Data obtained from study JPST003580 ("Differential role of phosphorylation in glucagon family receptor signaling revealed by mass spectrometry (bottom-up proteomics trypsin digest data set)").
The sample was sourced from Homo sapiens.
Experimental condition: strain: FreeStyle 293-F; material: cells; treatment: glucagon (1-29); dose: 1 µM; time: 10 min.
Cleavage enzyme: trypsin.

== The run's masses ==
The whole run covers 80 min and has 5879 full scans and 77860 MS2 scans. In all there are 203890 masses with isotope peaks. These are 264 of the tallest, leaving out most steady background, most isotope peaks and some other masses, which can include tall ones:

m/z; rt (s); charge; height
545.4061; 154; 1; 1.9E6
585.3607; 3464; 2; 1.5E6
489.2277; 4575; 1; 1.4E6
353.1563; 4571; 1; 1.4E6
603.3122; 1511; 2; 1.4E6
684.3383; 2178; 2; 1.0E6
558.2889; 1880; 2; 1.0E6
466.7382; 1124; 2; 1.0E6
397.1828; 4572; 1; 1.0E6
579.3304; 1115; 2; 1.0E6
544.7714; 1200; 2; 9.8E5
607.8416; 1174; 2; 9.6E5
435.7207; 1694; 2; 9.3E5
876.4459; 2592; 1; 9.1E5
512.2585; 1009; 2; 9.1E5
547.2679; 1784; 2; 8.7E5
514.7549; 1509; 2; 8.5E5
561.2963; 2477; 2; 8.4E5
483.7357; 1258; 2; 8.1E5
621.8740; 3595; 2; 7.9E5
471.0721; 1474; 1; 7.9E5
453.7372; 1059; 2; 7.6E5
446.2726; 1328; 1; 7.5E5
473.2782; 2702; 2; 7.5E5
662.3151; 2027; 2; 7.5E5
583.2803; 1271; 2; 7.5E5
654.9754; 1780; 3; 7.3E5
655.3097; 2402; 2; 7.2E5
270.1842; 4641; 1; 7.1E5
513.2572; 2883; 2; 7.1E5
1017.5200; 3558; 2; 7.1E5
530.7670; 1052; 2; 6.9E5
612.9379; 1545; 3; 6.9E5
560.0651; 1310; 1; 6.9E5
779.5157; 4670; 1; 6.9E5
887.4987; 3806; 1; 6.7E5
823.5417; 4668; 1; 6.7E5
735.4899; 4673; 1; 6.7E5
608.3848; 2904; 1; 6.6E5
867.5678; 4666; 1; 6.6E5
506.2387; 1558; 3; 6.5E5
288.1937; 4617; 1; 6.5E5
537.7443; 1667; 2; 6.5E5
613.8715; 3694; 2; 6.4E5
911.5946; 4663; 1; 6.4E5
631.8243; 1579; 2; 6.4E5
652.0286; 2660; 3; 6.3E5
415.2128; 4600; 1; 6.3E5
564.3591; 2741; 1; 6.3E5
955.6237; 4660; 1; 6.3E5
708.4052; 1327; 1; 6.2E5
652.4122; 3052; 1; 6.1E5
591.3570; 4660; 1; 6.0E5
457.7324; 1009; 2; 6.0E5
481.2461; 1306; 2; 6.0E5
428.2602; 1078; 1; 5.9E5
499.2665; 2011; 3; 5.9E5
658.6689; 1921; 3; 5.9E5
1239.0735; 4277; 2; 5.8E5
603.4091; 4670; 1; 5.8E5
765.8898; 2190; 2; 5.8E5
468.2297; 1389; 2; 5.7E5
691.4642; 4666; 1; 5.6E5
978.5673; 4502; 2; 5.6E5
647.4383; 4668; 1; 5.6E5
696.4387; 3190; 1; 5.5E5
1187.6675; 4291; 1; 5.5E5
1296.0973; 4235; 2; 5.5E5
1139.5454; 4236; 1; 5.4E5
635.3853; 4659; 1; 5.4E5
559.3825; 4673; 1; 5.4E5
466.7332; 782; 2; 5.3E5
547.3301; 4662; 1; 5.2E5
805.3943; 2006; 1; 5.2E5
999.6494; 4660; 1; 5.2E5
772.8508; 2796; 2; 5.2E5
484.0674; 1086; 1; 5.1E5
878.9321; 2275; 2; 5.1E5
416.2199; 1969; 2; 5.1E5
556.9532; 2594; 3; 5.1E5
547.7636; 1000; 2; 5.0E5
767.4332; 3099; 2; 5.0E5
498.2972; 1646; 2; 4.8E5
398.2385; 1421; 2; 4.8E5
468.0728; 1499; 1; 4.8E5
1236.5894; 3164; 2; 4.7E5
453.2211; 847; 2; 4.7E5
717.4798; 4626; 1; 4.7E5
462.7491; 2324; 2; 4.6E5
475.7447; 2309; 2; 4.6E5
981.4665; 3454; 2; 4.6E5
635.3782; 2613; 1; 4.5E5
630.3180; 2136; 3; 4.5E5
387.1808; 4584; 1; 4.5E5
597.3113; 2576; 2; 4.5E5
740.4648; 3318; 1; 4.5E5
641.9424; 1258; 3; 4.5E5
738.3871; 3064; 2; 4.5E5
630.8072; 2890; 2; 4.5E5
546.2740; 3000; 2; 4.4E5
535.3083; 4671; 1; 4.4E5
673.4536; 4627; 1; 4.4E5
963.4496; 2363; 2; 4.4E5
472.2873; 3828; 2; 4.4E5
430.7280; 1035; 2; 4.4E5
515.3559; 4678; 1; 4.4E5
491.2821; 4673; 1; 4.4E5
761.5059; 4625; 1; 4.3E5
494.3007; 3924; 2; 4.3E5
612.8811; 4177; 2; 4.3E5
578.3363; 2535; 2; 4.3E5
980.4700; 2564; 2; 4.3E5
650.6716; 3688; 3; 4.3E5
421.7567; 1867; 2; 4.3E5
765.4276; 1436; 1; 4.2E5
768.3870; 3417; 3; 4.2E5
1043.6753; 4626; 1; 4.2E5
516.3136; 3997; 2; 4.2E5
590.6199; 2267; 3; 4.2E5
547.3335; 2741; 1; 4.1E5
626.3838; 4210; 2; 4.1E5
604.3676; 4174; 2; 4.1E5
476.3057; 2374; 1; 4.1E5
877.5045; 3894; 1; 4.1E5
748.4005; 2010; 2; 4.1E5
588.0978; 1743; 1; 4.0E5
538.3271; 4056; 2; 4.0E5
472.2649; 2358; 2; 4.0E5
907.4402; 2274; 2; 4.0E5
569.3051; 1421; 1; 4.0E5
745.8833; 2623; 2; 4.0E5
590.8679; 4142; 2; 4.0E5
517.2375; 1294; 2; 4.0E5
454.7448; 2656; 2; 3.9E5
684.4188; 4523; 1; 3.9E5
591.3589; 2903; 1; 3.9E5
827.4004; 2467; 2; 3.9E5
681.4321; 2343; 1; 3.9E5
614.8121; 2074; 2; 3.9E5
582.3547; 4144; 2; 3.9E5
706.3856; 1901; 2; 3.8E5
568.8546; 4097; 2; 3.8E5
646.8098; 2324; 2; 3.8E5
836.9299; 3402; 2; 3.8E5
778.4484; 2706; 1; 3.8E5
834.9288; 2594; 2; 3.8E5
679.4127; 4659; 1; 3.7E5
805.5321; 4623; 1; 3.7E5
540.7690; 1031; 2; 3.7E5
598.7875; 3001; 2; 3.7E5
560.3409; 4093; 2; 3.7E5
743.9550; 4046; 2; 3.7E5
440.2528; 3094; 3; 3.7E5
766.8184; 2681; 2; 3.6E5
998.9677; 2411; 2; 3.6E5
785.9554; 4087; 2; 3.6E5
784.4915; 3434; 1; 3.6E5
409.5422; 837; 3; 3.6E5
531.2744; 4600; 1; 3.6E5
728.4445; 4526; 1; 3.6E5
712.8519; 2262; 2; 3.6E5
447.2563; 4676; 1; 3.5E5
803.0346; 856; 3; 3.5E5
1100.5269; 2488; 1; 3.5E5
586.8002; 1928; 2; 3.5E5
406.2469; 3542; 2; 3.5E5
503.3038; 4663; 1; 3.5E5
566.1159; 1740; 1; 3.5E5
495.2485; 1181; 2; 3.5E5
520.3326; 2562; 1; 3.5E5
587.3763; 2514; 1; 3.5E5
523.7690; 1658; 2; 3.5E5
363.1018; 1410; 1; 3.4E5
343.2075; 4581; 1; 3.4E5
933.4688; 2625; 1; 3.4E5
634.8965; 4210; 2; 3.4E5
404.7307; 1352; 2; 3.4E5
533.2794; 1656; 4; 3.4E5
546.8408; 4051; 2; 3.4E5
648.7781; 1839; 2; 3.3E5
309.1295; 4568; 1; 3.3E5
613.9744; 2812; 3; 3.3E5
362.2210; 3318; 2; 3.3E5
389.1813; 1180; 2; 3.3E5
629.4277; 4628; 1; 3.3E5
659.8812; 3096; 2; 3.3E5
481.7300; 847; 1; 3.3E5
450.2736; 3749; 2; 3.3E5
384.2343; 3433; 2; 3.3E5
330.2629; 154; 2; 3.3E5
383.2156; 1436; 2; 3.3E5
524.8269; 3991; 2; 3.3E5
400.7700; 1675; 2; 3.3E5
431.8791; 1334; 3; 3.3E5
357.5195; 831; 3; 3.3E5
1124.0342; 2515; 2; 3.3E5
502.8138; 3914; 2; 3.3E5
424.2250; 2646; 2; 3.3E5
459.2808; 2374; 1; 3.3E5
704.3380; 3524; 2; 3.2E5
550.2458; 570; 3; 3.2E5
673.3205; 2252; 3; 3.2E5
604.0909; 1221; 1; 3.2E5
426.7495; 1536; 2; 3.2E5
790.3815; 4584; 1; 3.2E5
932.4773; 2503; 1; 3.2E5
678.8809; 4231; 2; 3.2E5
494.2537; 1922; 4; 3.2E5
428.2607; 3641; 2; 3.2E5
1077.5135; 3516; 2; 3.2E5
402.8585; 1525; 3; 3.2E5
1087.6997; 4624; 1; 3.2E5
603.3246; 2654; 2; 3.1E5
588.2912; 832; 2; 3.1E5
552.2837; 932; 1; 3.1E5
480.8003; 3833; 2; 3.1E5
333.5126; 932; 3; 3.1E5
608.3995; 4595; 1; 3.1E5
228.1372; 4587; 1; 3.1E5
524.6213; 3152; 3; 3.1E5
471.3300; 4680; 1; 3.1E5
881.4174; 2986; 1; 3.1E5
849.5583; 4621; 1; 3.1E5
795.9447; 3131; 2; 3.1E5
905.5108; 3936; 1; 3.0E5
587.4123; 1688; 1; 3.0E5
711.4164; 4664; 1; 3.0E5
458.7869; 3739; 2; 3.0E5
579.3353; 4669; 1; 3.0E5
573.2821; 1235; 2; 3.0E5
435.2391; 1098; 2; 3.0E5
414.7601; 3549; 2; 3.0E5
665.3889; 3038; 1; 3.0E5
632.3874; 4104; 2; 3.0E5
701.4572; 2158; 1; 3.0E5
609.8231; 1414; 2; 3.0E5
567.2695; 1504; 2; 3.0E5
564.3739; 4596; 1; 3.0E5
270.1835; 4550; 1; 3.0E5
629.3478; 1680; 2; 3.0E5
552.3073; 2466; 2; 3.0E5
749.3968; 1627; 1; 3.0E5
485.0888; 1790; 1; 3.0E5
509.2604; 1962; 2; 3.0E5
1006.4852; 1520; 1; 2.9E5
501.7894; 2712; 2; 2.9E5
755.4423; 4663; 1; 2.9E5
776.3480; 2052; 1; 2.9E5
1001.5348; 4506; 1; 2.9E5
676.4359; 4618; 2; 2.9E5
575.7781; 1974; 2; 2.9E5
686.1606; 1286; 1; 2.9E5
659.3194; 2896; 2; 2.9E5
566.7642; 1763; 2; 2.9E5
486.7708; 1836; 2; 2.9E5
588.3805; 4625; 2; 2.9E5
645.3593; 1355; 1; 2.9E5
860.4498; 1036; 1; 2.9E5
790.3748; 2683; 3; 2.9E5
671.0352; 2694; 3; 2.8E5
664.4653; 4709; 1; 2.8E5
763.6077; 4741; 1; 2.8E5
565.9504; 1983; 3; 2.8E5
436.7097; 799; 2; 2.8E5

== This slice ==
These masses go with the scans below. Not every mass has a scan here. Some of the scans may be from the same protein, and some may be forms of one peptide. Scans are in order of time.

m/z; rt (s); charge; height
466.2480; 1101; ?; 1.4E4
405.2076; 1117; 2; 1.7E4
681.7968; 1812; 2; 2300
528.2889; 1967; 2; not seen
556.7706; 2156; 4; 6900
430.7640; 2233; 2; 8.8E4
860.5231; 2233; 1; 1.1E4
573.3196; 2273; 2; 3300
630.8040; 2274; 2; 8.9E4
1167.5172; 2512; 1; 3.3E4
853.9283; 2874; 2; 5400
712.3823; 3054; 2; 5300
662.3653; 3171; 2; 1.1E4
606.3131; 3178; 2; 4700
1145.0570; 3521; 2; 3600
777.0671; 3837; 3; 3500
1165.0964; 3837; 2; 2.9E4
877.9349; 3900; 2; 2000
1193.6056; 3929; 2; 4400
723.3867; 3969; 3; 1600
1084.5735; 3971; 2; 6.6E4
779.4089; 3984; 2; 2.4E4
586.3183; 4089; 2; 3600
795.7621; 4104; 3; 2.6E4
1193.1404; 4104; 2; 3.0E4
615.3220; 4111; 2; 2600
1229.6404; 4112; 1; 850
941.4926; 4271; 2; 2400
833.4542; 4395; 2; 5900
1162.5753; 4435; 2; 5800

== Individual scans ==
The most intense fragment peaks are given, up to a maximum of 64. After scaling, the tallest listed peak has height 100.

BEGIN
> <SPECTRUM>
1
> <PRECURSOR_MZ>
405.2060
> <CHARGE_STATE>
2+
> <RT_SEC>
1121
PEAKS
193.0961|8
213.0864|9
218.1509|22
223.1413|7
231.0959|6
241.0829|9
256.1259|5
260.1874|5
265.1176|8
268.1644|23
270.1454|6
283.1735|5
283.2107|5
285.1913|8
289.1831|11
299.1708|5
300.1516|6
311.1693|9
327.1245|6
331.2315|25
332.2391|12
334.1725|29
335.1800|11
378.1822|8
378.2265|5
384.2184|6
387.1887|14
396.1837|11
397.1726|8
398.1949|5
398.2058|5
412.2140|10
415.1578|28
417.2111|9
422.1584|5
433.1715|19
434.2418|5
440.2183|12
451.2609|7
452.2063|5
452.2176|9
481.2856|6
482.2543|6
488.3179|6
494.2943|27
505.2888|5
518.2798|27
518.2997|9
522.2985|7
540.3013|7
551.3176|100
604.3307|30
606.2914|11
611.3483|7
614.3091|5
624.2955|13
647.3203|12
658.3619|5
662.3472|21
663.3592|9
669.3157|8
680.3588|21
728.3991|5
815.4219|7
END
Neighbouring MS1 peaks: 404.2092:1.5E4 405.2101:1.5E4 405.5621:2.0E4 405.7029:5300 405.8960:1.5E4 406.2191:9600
Marked peaks: 218.1509 y2; 231.0959 a2; 241.0829 b2-H2O; 331.2315 y3; 334.1725 int(GYL); 494.2943 y4; 551.3176 y5; 662.3472 y6-H2O; 680.3588 y6
Peptide: EEGYLAK, probability 0.99
From: Dihydrolipoyllysine-residue acetyltransferase component of pyruvate dehydrogenase complex, mitochondrial (DLAT, P10515) (or a close relative)

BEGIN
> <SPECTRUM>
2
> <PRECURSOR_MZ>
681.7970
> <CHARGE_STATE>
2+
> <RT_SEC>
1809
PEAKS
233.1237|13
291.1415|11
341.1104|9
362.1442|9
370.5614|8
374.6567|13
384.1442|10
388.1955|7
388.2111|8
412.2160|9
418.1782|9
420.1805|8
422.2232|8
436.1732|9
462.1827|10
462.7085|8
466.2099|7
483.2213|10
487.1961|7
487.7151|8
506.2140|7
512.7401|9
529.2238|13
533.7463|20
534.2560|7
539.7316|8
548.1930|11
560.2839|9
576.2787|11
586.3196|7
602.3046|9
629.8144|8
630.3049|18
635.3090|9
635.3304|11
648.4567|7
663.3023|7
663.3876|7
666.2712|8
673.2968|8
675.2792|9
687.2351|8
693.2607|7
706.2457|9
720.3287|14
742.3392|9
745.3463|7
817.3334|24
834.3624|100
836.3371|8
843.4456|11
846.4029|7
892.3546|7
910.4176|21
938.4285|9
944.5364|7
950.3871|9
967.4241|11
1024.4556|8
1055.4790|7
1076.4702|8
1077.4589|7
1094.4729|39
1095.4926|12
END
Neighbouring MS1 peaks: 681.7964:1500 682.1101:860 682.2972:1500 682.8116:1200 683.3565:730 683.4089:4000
Marked peaks: 466.2099 b8^2+; 529.2238 y4; 534.2560 b4; 663.3023 b5; 720.3287 b6; 817.3334 b7-NH3; 834.3624 b7; 1076.4702 b9-H2O; 1077.4589 b9-NH3; 1094.4729 b9
Peptide: KFEEEGNPYYS, probability 0.99
From: Methylcrotonoyl-CoA carboxylase beta chain, mitochondrial (MCCC2, Q9HCC0)

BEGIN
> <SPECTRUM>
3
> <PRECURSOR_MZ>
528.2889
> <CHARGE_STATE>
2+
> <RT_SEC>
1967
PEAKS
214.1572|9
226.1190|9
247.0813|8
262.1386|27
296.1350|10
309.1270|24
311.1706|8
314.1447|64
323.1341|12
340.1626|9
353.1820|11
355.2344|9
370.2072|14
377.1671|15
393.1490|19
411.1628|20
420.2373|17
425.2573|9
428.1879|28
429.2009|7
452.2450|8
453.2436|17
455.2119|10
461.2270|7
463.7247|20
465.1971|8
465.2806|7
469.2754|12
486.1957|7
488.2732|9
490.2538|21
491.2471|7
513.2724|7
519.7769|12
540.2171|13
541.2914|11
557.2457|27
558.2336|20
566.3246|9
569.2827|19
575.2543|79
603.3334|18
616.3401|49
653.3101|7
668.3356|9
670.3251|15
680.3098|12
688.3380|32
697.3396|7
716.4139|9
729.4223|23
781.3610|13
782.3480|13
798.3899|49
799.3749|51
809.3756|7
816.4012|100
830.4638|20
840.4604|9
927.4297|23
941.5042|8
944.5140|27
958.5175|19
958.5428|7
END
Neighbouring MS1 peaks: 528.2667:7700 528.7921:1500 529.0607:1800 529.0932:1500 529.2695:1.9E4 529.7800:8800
Marked peaks: 226.1190 b2; 262.1386 y2; 323.1341 b3-NH3; 340.1626 b3; 377.1671 y3; 453.2436 b4; 490.2538 y4; 519.7769 prec-NH3^2+; 566.3246 b5; 603.3334 y5; 716.4139 y6; 830.4638 y7; 941.5042 y8-NH3; 958.5175 y8
Peptide: PQNLLIDDK, probability 0.99
From: Cyclin-dependent kinase 1 (CDK1, P06493)

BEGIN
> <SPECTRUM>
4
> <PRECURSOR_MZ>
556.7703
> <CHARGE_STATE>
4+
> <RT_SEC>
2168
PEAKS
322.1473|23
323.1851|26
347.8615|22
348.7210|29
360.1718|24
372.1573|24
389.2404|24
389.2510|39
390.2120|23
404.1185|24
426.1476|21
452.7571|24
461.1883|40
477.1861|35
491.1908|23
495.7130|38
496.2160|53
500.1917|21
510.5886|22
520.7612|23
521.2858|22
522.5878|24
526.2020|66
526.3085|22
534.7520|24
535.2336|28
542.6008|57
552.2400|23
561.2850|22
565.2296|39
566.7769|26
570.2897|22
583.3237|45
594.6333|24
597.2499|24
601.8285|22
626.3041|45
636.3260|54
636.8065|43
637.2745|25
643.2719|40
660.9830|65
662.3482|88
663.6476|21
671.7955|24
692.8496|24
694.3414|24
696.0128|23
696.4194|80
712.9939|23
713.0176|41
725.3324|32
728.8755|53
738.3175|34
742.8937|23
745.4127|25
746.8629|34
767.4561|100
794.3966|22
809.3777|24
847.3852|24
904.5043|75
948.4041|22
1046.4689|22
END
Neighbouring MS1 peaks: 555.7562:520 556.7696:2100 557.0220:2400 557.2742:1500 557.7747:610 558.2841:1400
Marked peaks: 347.8615 y8^3+; 389.2510 y3; 452.7571 y7^2+; 461.1883 int(DHHA); 521.2858 y8^2+; 526.2020 int(SDHW); 565.2296 b6-H2O; 570.2897 y9-NH3^2+; 583.3237 y4; 636.3260 y10^2+; 660.9830 y16^3+; 692.8496 y11^2+; 696.4194 y5; 713.0176 y18^3+; 767.4561 y6; 904.5043 y7
Peptide: SGVSDHWALDDHHALH[+57.0215]LTR, probability 0.70; something else, probability 0.30
From: Methylcrotonoyl-CoA carboxylase beta chain, mitochondrial (MCCC2, Q9HCC0), if the peptide is right

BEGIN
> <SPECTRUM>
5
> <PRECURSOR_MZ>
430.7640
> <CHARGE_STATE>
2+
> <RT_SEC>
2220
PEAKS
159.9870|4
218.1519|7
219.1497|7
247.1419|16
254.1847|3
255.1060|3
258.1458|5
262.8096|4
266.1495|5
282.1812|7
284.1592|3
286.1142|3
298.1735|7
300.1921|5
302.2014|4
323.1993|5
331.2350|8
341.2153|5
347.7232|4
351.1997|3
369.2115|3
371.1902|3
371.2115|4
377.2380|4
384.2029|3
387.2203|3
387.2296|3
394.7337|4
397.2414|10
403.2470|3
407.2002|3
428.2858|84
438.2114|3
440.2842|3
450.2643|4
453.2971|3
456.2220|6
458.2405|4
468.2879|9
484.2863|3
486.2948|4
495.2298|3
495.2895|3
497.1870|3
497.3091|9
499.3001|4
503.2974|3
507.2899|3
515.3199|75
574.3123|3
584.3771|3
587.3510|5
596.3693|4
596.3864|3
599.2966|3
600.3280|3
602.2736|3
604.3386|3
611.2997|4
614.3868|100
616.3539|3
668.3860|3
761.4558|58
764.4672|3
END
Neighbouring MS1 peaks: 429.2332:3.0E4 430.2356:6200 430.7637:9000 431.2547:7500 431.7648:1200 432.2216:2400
Marked peaks: 218.1519 y2; 219.1497 a2; 247.1419 b2; 266.1495 int(VSP-H2O); 282.1812 int(PLA); 284.1592 int(VSP); 298.1735 int(SPL); 331.2350 y3; 369.2115 int(SPLA); 397.2414 int(VSPL); 428.2858 y4; 497.3091 y5-H2O; 515.3199 y5; 596.3693 y6-H2O; 614.3868 y6; 761.4558 y7
Peptide: VFVSPLAK, probability 0.99
From: Dihydrolipoyllysine-residue acetyltransferase component of pyruvate dehydrogenase complex, mitochondrial (DLAT, P10515)

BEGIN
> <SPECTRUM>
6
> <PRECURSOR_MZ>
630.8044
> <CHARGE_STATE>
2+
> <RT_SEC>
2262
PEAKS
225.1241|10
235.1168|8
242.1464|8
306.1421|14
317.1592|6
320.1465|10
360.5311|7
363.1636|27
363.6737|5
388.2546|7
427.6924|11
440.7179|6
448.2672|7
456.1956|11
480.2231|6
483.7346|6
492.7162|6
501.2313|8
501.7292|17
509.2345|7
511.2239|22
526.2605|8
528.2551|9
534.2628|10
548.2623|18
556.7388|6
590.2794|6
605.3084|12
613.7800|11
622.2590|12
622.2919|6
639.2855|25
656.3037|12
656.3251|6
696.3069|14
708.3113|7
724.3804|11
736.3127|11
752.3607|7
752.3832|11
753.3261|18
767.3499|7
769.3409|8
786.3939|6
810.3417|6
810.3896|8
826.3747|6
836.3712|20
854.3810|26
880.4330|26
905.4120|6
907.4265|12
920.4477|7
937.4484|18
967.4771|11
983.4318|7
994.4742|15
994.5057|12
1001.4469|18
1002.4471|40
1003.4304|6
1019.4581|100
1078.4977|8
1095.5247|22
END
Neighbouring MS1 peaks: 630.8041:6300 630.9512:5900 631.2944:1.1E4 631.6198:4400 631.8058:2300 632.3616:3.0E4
Marked peaks: 225.1241 b2-NH3; 235.1168 int(PH); 242.1464 b2; 306.1421 y3-H2O; 363.1636 y4-H2O; 440.7179 b7^2+; 501.2313 y9-H2O^2+; 501.7292 y9-NH3^2+; 509.2345 y5; 548.2623 b10^2+; 605.3084 b5; 622.2919 prec-NH3^2+; 639.2855 y6-NH3; 656.3037 y6; 696.3069 int(PHEFQG); 724.3804 a6; 752.3832 b6; 767.3499 y7-H2O; 880.4330 b7; 937.4484 b8; 994.4742 b9; 1001.4469 y9-H2O; 1002.4471 y9-NH3; 1019.4581 y9; 1078.4977 b10-NH3; 1095.5247 b10
Peptide: LQPHEFQGGTF, probability 0.99
From: Dihydrolipoyllysine-residue acetyltransferase component of pyruvate dehydrogenase complex, mitochondrial (DLAT, P10515)

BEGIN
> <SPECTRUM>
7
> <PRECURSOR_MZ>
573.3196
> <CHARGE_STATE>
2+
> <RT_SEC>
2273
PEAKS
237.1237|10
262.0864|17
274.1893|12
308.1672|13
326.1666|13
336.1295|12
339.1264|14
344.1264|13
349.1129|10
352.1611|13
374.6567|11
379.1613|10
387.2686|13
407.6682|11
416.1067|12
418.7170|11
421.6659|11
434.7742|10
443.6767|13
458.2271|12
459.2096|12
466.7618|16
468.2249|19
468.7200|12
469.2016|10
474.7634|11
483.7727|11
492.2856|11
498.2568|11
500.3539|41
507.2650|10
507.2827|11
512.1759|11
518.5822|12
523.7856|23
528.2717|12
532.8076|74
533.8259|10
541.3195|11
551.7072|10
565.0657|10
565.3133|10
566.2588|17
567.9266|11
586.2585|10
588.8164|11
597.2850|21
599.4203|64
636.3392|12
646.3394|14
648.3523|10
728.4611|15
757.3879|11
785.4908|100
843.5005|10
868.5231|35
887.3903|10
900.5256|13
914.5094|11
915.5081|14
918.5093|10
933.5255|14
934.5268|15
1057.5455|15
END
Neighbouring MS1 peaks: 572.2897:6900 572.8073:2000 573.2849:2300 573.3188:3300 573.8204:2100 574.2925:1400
Marked peaks: 274.1893 y2; 344.1264 b3-NH3; 387.2686 y3; 466.7618 y8^2+; 500.3539 y4; 523.7856 y9^2+; 541.3195 prec-CH4SO^2+; 599.4203 y5; 728.4611 y6; 785.4908 y7; 868.5231 y8-CH4SO; 914.5094 y8-H2O; 915.5081 y8-NH3
Peptide: VNM[+15.9949]GEVLLVR, probability 0.99
From: Dihydrolipoyllysine-residue acetyltransferase component of pyruvate dehydrogenase complex, mitochondrial (DLAT, P10515)

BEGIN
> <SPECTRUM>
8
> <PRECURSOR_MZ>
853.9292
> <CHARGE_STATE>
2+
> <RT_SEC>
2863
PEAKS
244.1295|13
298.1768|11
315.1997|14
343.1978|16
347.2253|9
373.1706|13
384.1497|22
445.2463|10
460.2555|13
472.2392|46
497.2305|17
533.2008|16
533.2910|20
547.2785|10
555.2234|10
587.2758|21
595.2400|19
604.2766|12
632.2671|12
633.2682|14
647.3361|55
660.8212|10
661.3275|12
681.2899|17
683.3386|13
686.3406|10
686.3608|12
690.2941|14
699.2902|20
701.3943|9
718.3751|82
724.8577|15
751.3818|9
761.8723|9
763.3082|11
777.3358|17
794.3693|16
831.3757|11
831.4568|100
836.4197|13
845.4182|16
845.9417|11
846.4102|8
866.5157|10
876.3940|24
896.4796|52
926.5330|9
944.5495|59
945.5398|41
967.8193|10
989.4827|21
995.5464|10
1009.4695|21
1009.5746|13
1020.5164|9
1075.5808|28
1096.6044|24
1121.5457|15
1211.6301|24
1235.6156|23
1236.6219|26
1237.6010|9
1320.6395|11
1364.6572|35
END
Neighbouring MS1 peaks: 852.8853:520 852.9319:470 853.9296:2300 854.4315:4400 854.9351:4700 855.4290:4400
Marked peaks: 244.1295 b3; 343.1978 b4; 347.2253 y3; 373.1706 int(SGVE); 472.2392 b5; 533.2910 y5; 604.2766 a6; 632.2671 b6; 647.3361 y6; 718.3751 y7; 763.3082 b7; 831.4568 y8; 845.4182 prec-NH3^2+; 876.3940 b8; 926.5330 y9-H2O; 944.5495 y9; 989.4827 b9; 1075.5808 y10; 1235.6156 y11; 1236.6219 y11 M+1; 1364.6572 y12
Peptide: VSGVEC[+57.0215]MIIANDATVK, probability 0.99
From: Methylcrotonoyl-CoA carboxylase beta chain, mitochondrial (MCCC2, Q9HCC0)

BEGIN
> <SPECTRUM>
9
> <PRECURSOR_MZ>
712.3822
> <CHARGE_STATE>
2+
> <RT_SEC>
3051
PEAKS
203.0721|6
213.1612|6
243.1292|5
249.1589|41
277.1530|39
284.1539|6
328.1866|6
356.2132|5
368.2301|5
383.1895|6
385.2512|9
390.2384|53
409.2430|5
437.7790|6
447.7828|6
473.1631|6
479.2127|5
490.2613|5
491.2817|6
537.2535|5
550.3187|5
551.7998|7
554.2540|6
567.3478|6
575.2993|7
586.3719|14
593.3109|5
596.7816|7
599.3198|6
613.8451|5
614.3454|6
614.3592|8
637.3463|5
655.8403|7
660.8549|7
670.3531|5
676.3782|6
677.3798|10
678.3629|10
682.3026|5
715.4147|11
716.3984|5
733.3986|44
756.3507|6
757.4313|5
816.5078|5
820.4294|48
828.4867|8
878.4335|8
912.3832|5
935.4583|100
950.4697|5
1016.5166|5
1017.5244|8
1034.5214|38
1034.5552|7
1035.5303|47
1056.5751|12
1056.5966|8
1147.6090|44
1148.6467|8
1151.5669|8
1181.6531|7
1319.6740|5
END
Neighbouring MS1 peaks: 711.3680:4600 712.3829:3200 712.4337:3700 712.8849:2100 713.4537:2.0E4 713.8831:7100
Marked peaks: 213.1612 int(LV); 249.1589 a2; 277.1530 b2; 328.1866 int(LVD); 368.2301 y3-NH3; 385.2512 y3; 390.2384 b3; 655.8403 y12^2+; 676.3782 y6; 733.3986 y7; 820.4294 y8; 935.4583 y9; 1016.5166 y10-H2O; 1034.5214 y10; 1035.5303 y10 M+1; 1147.6090 y11
Peptide: IYLVDSGGAYLPR, probability 0.99
From: Methylcrotonoyl-CoA carboxylase beta chain, mitochondrial (MCCC2, Q9HCC0)

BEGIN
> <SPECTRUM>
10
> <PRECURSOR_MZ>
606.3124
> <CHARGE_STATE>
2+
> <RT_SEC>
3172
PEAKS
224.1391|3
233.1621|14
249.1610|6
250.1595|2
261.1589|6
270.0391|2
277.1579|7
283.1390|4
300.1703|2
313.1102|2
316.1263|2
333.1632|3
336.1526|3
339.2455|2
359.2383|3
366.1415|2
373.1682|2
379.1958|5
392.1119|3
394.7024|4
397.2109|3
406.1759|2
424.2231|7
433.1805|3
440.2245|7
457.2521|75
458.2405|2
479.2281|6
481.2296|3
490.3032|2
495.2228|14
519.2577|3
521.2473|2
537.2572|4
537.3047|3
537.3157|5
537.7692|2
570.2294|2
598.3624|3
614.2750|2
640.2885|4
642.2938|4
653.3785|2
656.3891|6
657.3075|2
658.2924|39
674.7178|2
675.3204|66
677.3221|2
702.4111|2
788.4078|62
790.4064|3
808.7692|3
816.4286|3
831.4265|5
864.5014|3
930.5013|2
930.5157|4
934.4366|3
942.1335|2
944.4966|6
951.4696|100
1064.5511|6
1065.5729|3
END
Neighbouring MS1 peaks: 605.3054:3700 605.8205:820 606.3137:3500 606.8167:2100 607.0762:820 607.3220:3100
Marked peaks: 233.1621 a2; 261.1589 b2; 283.1390 int(PNA); 316.1263 int(W[+31.9898]P); 394.7024 y6^2+; 424.2231 b3; 440.2245 y4-NH3; 457.2521 y4; 495.2228 int(YIW[+31.9898]); 537.3047 b4; 658.2924 y5-NH3; 675.3204 y5; 788.4078 y6; 934.4366 y7-NH3; 951.4696 y7; 1064.5511 y8
Peptide: FLYIW[+31.9898]PNAR, probability 0.90
From: Methylcrotonoyl-CoA carboxylase beta chain, mitochondrial (MCCC2, Q9HCC0)

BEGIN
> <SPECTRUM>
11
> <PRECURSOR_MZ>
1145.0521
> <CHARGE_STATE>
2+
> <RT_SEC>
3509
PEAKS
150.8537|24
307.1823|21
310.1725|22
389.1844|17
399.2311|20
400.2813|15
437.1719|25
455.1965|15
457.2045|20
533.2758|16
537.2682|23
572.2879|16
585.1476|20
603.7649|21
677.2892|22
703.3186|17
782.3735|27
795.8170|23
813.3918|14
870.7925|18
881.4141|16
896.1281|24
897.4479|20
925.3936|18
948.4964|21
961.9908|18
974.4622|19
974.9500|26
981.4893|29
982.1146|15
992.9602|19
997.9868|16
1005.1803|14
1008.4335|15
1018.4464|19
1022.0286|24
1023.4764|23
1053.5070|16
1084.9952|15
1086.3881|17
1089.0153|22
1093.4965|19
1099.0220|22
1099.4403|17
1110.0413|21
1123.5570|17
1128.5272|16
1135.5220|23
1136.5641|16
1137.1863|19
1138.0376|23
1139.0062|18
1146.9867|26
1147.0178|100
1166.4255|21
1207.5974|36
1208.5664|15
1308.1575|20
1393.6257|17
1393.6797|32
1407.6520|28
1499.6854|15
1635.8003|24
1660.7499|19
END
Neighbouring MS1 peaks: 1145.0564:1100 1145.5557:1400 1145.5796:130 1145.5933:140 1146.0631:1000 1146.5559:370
Marked peaks: 310.1725 y2; 537.2682 b6-NH3; 981.4893 y8; 1093.4965 y9-NH3; 1136.5641 prec-NH3^2+; 1207.5974 y10; 1393.6797 y11
Peptide: ALGTPNNEVWPEVESLQDYK, probability 0.60; something else, probability 0.40
From: Cyclin-dependent kinase 1 (CDK1, P06493), if the peptide is right

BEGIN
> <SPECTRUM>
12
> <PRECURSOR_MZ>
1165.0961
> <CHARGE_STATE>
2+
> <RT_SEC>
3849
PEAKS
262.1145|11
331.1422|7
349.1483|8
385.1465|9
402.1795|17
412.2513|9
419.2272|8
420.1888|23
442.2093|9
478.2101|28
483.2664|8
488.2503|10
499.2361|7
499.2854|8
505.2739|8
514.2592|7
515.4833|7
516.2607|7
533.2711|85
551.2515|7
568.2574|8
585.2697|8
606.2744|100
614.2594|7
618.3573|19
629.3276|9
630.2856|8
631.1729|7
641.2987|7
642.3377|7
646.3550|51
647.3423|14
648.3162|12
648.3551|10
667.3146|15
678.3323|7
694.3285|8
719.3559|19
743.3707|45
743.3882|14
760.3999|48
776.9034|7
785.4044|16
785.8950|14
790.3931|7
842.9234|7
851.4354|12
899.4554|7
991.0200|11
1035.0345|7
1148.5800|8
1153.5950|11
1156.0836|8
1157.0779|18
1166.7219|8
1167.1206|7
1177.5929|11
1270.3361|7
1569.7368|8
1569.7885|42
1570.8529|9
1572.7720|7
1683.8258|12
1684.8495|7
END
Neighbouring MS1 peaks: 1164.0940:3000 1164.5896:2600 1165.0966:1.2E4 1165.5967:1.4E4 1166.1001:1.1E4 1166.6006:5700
Marked peaks: 262.1145 b2; 331.1422 b3-H2O; 349.1483 b3; 402.1795 b4-H2O; 419.2272 int(FSAI); 420.1888 b4; 478.2101 y4; 505.2739 a5; 533.2711 b5; 606.2744 y6; 618.3573 a6; 629.3276 b6-NH3; 646.3550 b6; 719.3559 y7; 743.3707 b7-NH3; 760.3999 b7; 785.4044 y15^2+; 790.3931 y8; 991.0200 y19^2+; 1153.5950 b11; 1156.0836 prec-H2O^2+; 1569.7885 y15; 1683.8258 y16
Peptide: NFSAIINPPQAC[+57.0215]ILAIGASEDK, probability 0.99
From: Dihydrolipoyllysine-residue acetyltransferase component of pyruvate dehydrogenase complex, mitochondrial (DLAT, P10515)

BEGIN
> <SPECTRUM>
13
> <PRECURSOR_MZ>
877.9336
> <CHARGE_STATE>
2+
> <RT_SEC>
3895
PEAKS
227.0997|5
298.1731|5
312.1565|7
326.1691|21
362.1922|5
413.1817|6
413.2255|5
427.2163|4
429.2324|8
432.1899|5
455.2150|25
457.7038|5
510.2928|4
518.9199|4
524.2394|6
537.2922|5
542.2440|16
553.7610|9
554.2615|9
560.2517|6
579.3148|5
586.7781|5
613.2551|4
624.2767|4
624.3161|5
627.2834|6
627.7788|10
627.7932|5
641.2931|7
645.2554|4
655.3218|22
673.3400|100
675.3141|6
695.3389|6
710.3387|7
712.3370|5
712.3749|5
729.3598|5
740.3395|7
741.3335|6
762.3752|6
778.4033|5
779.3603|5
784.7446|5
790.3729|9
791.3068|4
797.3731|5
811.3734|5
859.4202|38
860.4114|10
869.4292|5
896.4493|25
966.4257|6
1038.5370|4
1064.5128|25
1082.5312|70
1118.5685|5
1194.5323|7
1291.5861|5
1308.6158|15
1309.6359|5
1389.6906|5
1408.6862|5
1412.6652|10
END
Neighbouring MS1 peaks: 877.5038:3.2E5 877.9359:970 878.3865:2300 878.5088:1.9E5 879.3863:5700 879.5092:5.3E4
Marked peaks: 326.1691 int(PEV); 413.1817 int(WPE); 429.2324 y4-H2O; 455.2150 int(PEVE); 542.2440 int(PEVES); 655.3218 y6-H2O; 673.3400 y6; 740.3395 int(PNNEVW); 779.3603 b8-H2O; 797.3731 b8; 859.4202 y7; 869.4292 prec-NH3^2+; 896.4493 b9; 1064.5128 b10-H2O; 1082.5312 b10; 1291.5861 b12-NH3; 1308.6158 b12; 1389.6906 b13-H2O; 1412.6652 y12
Peptide: ALGTPNNEVWPEVESL, probability 0.90
From: Cyclin-dependent kinase 1 (CDK1, P06493)

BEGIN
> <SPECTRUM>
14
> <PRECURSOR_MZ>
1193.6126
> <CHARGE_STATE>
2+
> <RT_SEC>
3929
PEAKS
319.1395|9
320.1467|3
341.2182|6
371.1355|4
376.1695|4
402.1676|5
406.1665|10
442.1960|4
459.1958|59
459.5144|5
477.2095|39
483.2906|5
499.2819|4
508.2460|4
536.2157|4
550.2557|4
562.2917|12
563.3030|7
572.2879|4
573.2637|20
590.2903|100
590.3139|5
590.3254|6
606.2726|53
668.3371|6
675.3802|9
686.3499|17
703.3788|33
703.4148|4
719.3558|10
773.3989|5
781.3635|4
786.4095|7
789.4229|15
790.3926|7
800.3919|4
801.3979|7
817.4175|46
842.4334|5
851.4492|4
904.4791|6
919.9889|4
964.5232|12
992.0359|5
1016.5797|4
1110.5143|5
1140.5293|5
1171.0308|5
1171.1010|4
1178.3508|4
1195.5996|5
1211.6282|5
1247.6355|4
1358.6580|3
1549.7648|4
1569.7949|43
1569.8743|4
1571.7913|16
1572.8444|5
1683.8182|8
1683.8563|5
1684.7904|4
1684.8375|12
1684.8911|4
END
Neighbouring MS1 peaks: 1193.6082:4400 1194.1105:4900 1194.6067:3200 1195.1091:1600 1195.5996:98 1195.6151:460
Compared with scan 12, the neutral mass is about 57.03 Da heavier. Shared peaks include that scan's y6, y7, y8, y15 and y16. Moved by the same mass: that scan's b2 to 319.1395, b4 to 477.2095, b5 to 590.2903, b6 to 703.3788, b7 to 817.4175.
Marked peaks: 319.1395 b2; 341.2182 int(IIN); 406.1665 b3; 459.1958 b4-H2O; 477.2095 b4; 572.2879 b5-H2O; 573.2637 b5-NH3; 590.2903 b5; 606.2726 y6; 675.3802 a6; 686.3499 b6-NH3; 703.3788 b6; 719.3558 y7; 789.4229 a7; 790.3926 y8; 800.3919 b7-NH3; 817.4175 b7; 842.4334 y16^2+; 1247.6355 y12; 1358.6580 y13-NH3; 1569.7949 y15; 1683.8182 y16
Peptide: [+57.0215]-NFSAIINPPQAC[+57.0215]ILAIGASEDK, probability 0.70; something else, probability 0.30
From: Dihydrolipoyllysine-residue acetyltransferase component of pyruvate dehydrogenase complex, mitochondrial (DLAT, P10515), if the peptide is right

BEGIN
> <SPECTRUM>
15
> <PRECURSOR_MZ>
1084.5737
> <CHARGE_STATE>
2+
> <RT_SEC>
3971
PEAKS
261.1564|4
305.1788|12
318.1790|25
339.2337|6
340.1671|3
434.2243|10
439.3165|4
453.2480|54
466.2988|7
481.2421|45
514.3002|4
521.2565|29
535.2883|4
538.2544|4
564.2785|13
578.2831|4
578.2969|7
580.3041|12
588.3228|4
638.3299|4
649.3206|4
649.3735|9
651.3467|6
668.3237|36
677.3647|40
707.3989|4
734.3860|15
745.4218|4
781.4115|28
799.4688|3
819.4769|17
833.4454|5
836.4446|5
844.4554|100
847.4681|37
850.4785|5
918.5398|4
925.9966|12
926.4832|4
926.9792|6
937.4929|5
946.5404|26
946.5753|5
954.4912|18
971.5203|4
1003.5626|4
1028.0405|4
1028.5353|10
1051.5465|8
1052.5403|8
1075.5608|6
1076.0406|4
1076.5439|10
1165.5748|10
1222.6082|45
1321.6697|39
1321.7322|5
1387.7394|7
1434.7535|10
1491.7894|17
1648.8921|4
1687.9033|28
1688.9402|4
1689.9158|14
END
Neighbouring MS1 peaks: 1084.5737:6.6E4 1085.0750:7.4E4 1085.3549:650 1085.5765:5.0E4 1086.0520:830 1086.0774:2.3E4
Marked peaks: 261.1564 b2; 305.1788 y3; 318.1790 b3; 434.2243 y4; 453.2480 a4; 466.2988 int(PVGIV); 481.2421 b4; 521.2565 y5; 578.2969 b5; 649.3735 a6; 668.3237 y6; 677.3647 b6; 734.3860 b7; 781.4115 y7; 819.4769 a8; 844.4554 y17^2+; 847.4681 b8; 918.5398 a9; 925.9966 y18^2+; 937.4929 y9; 946.5404 b9; 954.4912 y19^2+; 1003.5626 b10; 1028.0405 y20^2+; 1028.5353 y20^2+ M+1; 1051.5465 y10; 1075.5608 prec-H2O^2+; 1076.0406 prec-NH3^2+; 1076.5439 prec-NH3^2+ M+1; 1165.5748 y11; 1222.6082 y12; 1321.6697 y13; 1387.7394 b14; 1434.7535 y14; 1491.7894 y15; 1687.9033 y17
Peptide: IFGYPVGIVGNNGVLFSESAK, probability 0.99
From: Methylcrotonoyl-CoA carboxylase beta chain, mitochondrial (MCCC2, Q9HCC0)

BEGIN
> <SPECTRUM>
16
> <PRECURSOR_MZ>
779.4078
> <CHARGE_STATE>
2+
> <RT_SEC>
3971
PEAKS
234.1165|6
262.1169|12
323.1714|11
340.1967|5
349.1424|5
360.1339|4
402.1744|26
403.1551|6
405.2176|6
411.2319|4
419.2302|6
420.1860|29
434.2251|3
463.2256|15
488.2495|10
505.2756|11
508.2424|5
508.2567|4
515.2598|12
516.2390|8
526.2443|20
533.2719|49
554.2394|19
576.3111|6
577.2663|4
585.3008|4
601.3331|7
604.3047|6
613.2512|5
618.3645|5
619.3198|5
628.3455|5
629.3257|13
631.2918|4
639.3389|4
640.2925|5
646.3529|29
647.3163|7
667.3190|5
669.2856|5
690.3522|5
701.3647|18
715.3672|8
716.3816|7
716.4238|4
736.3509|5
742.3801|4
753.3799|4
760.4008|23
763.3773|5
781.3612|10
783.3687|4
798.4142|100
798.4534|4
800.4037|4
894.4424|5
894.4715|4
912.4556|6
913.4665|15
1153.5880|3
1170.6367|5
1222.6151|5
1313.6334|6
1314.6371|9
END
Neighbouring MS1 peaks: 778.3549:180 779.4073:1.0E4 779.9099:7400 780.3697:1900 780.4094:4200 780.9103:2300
Relative to scan 12, the neutral mass is about 771.38 Da lighter. Recurring here: scan 12's b2, b4, b5, b6, b7 and b11. Shifted by that mass: scan 12's y15 to 798.4142 (y7 here), y16 to 912.4556 (y8 here).
Marked peaks: 262.1169 b2; 323.1714 int(PPQ); 360.1339 int(QAC[+57.0215]); 402.1744 b4-H2O; 403.1551 b4-NH3; 405.2176 y3; 419.2302 int(FSAI); 420.1860 b4; 505.2756 a5; 515.2598 b5-H2O; 516.2390 b5-NH3; 533.2719 b5; 554.2394 int(PPQAC[+57.0215]); 604.3047 y5; 628.3455 b6-H2O; 629.3257 b6-NH3; 646.3529 b6; 667.3190 int(PPQAC[+57.0215]I); 701.3647 y6; 742.3801 b7-H2O; 760.4008 b7; 798.4142 y7; 912.4556 y8; 1153.5880 b11; 1313.6334 b12
Peptide: NFSAIINPPQAC[+57.0215]IL, probability 0.99
From: Dihydrolipoyllysine-residue acetyltransferase component of pyruvate dehydrogenase complex, mitochondrial (DLAT, P10515)

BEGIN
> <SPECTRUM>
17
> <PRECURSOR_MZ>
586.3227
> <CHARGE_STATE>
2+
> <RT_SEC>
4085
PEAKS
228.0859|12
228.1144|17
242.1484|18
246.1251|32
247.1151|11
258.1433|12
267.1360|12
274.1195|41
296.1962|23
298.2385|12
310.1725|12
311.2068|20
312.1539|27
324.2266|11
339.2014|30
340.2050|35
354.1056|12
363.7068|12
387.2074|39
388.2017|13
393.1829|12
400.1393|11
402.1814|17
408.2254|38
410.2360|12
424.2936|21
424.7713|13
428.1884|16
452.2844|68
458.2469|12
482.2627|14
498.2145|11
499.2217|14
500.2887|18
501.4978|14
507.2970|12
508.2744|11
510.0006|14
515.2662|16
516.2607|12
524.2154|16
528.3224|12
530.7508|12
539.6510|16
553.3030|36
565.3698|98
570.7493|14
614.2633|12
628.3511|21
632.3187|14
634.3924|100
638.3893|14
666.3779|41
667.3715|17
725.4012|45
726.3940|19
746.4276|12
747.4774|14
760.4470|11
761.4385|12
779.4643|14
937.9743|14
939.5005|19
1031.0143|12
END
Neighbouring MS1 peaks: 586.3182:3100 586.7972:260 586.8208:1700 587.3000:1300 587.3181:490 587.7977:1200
Marked peaks: 312.1539 b3; 393.1829 y3; 482.2627 b5; 553.3030 b6; 638.3893 a7; 666.3779 b7; 779.4643 b8; 939.5005 b9
Peptide: DVPIGAIIC[+57.0215]IT, probability 0.80; something else, probability 0.20
From: Dihydrolipoyllysine-residue acetyltransferase component of pyruvate dehydrogenase complex, mitochondrial (DLAT, P10515), if the peptide is right

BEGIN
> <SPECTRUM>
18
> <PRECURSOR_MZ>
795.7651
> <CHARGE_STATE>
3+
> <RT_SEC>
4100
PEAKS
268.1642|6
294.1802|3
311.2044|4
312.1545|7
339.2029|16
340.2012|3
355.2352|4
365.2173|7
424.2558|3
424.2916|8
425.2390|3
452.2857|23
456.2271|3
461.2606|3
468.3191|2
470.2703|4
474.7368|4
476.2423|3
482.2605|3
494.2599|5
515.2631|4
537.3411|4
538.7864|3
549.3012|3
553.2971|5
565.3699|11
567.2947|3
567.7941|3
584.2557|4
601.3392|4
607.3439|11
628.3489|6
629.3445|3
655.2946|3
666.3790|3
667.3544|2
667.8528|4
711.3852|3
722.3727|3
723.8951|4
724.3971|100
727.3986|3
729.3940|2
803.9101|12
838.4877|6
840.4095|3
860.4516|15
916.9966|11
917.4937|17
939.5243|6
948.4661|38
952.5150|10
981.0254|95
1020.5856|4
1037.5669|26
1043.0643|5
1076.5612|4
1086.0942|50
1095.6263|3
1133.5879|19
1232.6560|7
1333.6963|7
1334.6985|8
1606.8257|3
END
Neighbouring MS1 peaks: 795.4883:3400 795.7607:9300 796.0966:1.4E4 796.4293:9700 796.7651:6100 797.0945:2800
Marked peaks: 268.1642 int(PIG); 294.1802 y2; 312.1545 b3; 339.2029 int(PIGA); 355.2352 int(IGAI); 365.2173 y3; 425.2390 b4; 452.2857 int(PIGAI); 474.7368 y8^2+; 482.2605 b5; 494.2599 y4; 538.7864 y9^2+; 553.2971 b6; 565.3699 int(PIGAII); 567.2947 y10^2+; 567.7941 y10^2+ M+1; 584.2557 int(PEDIE); 607.3439 y5; 655.2946 int(PEDIEA); 666.3790 b7; 667.3544 y12^2+; 667.8528 y12^2+ M+1; 722.3727 y6; 723.8951 y13^2+; 724.3971 y20^3+; 803.9101 y14^2+; 860.4516 y15^2+; 916.9966 y16^2+; 917.4937 y16^2+ M+1; 948.4661 y8; 952.5150 y17^2+; 981.0254 y18^2+; 1037.5669 y19^2+; 1076.5612 y9; 1086.0942 y20^2+; 1133.5879 y10; 1232.6560 y11; 1333.6963 y12; 1334.6985 y12 M+1; 1606.8257 y14
Peptide: DVPIGAIIC[+57.0215]ITVGKPEDIEAFK, probability 0.99
From: Dihydrolipoyllysine-residue acetyltransferase component of pyruvate dehydrogenase complex, mitochondrial (DLAT, P10515)

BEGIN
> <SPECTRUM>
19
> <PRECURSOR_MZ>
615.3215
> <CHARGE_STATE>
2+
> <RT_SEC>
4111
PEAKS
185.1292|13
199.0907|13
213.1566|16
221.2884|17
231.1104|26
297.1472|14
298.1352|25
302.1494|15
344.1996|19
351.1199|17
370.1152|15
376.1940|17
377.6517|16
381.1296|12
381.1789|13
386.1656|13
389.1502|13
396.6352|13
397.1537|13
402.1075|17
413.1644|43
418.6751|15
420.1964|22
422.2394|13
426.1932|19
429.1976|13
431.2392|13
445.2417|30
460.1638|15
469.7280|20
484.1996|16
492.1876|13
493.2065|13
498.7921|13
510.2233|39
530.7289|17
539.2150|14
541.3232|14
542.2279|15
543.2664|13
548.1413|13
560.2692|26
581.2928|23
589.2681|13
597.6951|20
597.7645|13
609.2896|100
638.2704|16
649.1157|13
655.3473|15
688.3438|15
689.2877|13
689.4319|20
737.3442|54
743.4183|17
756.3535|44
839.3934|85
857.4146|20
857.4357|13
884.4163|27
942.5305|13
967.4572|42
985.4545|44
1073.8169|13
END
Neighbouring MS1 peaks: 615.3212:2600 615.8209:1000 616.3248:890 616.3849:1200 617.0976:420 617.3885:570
Marked peaks: 426.1932 b5; 638.2704 b7; 689.4319 y6; 737.3442 b8; 884.4163 b9; 967.4572 b10-H2O; 985.4545 b10
Peptide: GAPAEDPVFTIL, probability 0.99
From: UPF0449 protein C19orf25 (C19orf25, Q9UFG5)

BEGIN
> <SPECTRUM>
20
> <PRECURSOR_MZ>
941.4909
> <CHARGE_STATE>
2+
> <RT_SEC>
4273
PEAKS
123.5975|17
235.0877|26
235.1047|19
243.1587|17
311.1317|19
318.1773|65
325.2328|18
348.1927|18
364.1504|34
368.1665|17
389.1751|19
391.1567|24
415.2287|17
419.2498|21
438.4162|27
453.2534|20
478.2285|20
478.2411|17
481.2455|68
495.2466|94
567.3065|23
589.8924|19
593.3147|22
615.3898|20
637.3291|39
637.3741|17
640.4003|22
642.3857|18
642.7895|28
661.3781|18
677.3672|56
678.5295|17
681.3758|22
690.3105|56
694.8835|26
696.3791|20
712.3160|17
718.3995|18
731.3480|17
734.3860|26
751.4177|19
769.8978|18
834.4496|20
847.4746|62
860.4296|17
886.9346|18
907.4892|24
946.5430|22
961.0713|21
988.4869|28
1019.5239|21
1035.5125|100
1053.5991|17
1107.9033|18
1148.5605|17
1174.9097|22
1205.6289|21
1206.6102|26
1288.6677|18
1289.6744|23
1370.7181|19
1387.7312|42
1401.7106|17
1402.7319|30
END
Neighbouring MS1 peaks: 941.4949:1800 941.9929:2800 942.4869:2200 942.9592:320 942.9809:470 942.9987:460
Against scan 15, this peptide measures about 286.17 Da lighter. Shared peaks include that scan's b3, b4, b6, b7, b8, b9 and b14. Moved by the same mass: scan 15's y7 to 495.2466 (y4 here), y13 to 1035.5125 (y10 here), y15 to 1205.6289 (y12 here).
Marked peaks: 318.1773 b3; 348.1927 int(LFS); 364.1504 y3-H2O; 453.2534 a4; 481.2455 b4; 495.2466 y4; 677.3672 b6; 734.3860 b7; 847.4746 b8; 946.5430 b9; 1035.5125 y10; 1205.6289 y12; 1288.6677 b13; 1289.6744 b13 M+1; 1370.7181 b14-NH3; 1387.7312 b14
Peptide: IFGYPVGIVGNNGVLFSE, probability 0.90
From: Methylcrotonoyl-CoA carboxylase beta chain, mitochondrial (MCCC2, Q9HCC0)

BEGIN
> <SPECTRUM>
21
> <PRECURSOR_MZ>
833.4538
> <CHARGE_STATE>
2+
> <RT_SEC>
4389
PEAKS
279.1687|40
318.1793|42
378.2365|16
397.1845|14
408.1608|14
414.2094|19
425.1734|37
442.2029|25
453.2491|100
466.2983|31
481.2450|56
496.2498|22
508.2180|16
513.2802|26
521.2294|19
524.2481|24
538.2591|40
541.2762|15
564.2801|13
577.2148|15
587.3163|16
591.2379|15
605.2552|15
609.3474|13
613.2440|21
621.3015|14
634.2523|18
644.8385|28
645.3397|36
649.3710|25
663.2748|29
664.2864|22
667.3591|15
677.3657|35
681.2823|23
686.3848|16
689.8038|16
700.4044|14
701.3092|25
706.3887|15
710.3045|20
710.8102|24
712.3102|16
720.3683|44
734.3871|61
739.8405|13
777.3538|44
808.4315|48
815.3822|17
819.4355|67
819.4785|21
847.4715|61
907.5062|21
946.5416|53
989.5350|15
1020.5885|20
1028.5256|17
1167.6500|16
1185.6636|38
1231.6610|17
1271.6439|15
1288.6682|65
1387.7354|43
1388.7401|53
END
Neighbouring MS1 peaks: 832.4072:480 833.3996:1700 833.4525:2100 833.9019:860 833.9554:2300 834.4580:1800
Relative to scan 20, the neutral mass is about 216.07 Da lighter. Shared peaks include that scan's b3, b4, b6, b7, b8, b9, b13 and b14. Moved by the same mass: that scan's y4 to 279.1687 (y2 here), y10 to 819.4355 (y8 here), y12 to 989.5350 (y10 here).
Marked peaks: 279.1687 y2; 318.1793 b3; 378.2365 y3; 453.2491 a4; 481.2450 b4; 649.3710 a6; 677.3657 b6; 706.3887 a7; 720.3683 y7; 734.3871 b7; 819.4355 y8; 819.4785 a8; 847.4715 b8; 946.5416 b9; 989.5350 y10; 1185.6636 y12; 1271.6439 b13-NH3; 1288.6682 b13; 1387.7354 b14; 1388.7401 b14 M+1
Peptide: IFGYPVGIVGNNGVLF, probability 0.99
From: Methylcrotonoyl-CoA carboxylase beta chain, mitochondrial (MCCC2, Q9HCC0)

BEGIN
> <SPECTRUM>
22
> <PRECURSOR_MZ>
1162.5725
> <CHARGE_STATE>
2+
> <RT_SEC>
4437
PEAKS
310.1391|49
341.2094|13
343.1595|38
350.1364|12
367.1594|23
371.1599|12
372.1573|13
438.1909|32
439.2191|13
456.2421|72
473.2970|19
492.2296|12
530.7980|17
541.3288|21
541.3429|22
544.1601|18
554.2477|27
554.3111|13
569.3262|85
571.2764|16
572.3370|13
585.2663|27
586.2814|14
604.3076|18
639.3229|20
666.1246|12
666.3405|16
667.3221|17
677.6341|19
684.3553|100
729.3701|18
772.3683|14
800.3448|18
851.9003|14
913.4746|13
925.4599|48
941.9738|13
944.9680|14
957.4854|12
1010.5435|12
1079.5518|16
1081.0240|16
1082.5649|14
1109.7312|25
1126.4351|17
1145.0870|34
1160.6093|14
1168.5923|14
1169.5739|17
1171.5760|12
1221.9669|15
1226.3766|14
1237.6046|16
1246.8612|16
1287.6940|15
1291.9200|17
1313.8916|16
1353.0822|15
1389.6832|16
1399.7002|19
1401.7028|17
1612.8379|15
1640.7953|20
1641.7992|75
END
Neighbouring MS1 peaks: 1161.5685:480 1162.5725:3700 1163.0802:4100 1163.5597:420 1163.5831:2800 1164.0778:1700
Marked peaks: 310.1391 y2; 343.1595 b3; 350.1364 y3-NH3; 367.1594 y3; 438.1909 y4; 439.2191 b4-NH3; 456.2421 b4; 541.3288 a5; 569.3262 b5; 585.2663 y5; 666.3405 b6-H2O; 667.3221 b6-NH3; 684.3553 b6; 800.3448 y7; 925.4599 b9; 1169.5739 b11; 1399.7002 y12; 1640.7953 y15
Peptide: IDNLIDPGSPFLELSQFAGYQ, probability 0.99
From: Methylcrotonoyl-CoA carboxylase beta chain, mitochondrial (MCCC2, Q9HCC0)

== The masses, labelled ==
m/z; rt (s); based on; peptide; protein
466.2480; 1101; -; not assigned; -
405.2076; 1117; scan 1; EEGYLAK; DLAT (or a close relative)
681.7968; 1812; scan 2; KFEEEGNPYYS; MCCC2
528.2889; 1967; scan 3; PQNLLIDDK; CDK1
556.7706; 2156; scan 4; SGVSDHWALDDHHALH[+57.0215]LTR (uncertain); MCCC2, if the peptide is right
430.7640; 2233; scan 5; VFVSPLAK; DLAT
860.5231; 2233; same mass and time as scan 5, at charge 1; VFVSPLAK; DLAT
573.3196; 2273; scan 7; VNM[+15.9949]GEVLLVR; DLAT
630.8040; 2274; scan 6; LQPHEFQGGTF; DLAT
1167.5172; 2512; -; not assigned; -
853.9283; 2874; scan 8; VSGVEC[+57.0215]MIIANDATVK; MCCC2
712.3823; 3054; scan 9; IYLVDSGGAYLPR; MCCC2
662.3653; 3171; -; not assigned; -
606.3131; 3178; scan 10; FLYIW[+31.9898]PNAR; MCCC2
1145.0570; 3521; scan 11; ALGTPNNEVWPEVESLQDYK (uncertain); CDK1, if the peptide is right
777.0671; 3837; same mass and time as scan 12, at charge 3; NFSAIINPPQAC[+57.0215]ILAIGASEDK; DLAT
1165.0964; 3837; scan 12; NFSAIINPPQAC[+57.0215]ILAIGASEDK; DLAT
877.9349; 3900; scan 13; ALGTPNNEVWPEVESL; CDK1
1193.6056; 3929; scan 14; [+57.0215]-NFSAIINPPQAC[+57.0215]ILAIGASEDK (uncertain); DLAT, if the peptide is right
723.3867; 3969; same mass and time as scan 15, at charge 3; IFGYPVGIVGNNGVLFSESAK; MCCC2
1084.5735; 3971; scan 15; IFGYPVGIVGNNGVLFSESAK; MCCC2
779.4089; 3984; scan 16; NFSAIINPPQAC[+57.0215]IL; DLAT
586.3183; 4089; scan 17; DVPIGAIIC[+57.0215]IT (uncertain); DLAT, if the peptide is right
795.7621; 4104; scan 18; DVPIGAIIC[+57.0215]ITVGKPEDIEAFK; DLAT
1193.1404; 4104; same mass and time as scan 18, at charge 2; DVPIGAIIC[+57.0215]ITVGKPEDIEAFK; DLAT
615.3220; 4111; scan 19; GAPAEDPVFTIL; C19orf25
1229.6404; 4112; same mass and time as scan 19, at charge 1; GAPAEDPVFTIL; C19orf25
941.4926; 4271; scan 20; IFGYPVGIVGNNGVLFSE; MCCC2
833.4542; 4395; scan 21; IFGYPVGIVGNNGVLF; MCCC2
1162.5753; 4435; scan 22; IDNLIDPGSPFLELSQFAGYQ; MCCC2

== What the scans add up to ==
- Scans 1, 5, 6, 7, 12, 16 and 18: 7 peptides of Dihydrolipoyllysine-residue acetyltransferase component of pyruvate dehydrogenase complex, mitochondrial (DLAT, P10515). These scans cover residues 156-177, 268-274, 355-362, 452-461, 553-563 and 575-596 of its 647 residues. 1 of the peptides could also come from a close relative. Scans 14 and 17 may belong here too.
- Scans 2, 8, 9, 10, 15, 20, 21 and 22: 8 peptides of Methylcrotonoyl-CoA carboxylase beta chain, mitochondrial (MCCC2, Q9HCC0). These scans cover residues 87-107, 126-141, 168-180, 362-382, 461-469 and 512-522 of its 563 residues. Scan 4 may belong here too.
- Scans 3 and 13: 2 peptides of Cyclin-dependent kinase 1 (CDK1, P06493). These scans cover residues 131-139 and 219-234 of its 297 residues. Scan 11 may belong here too.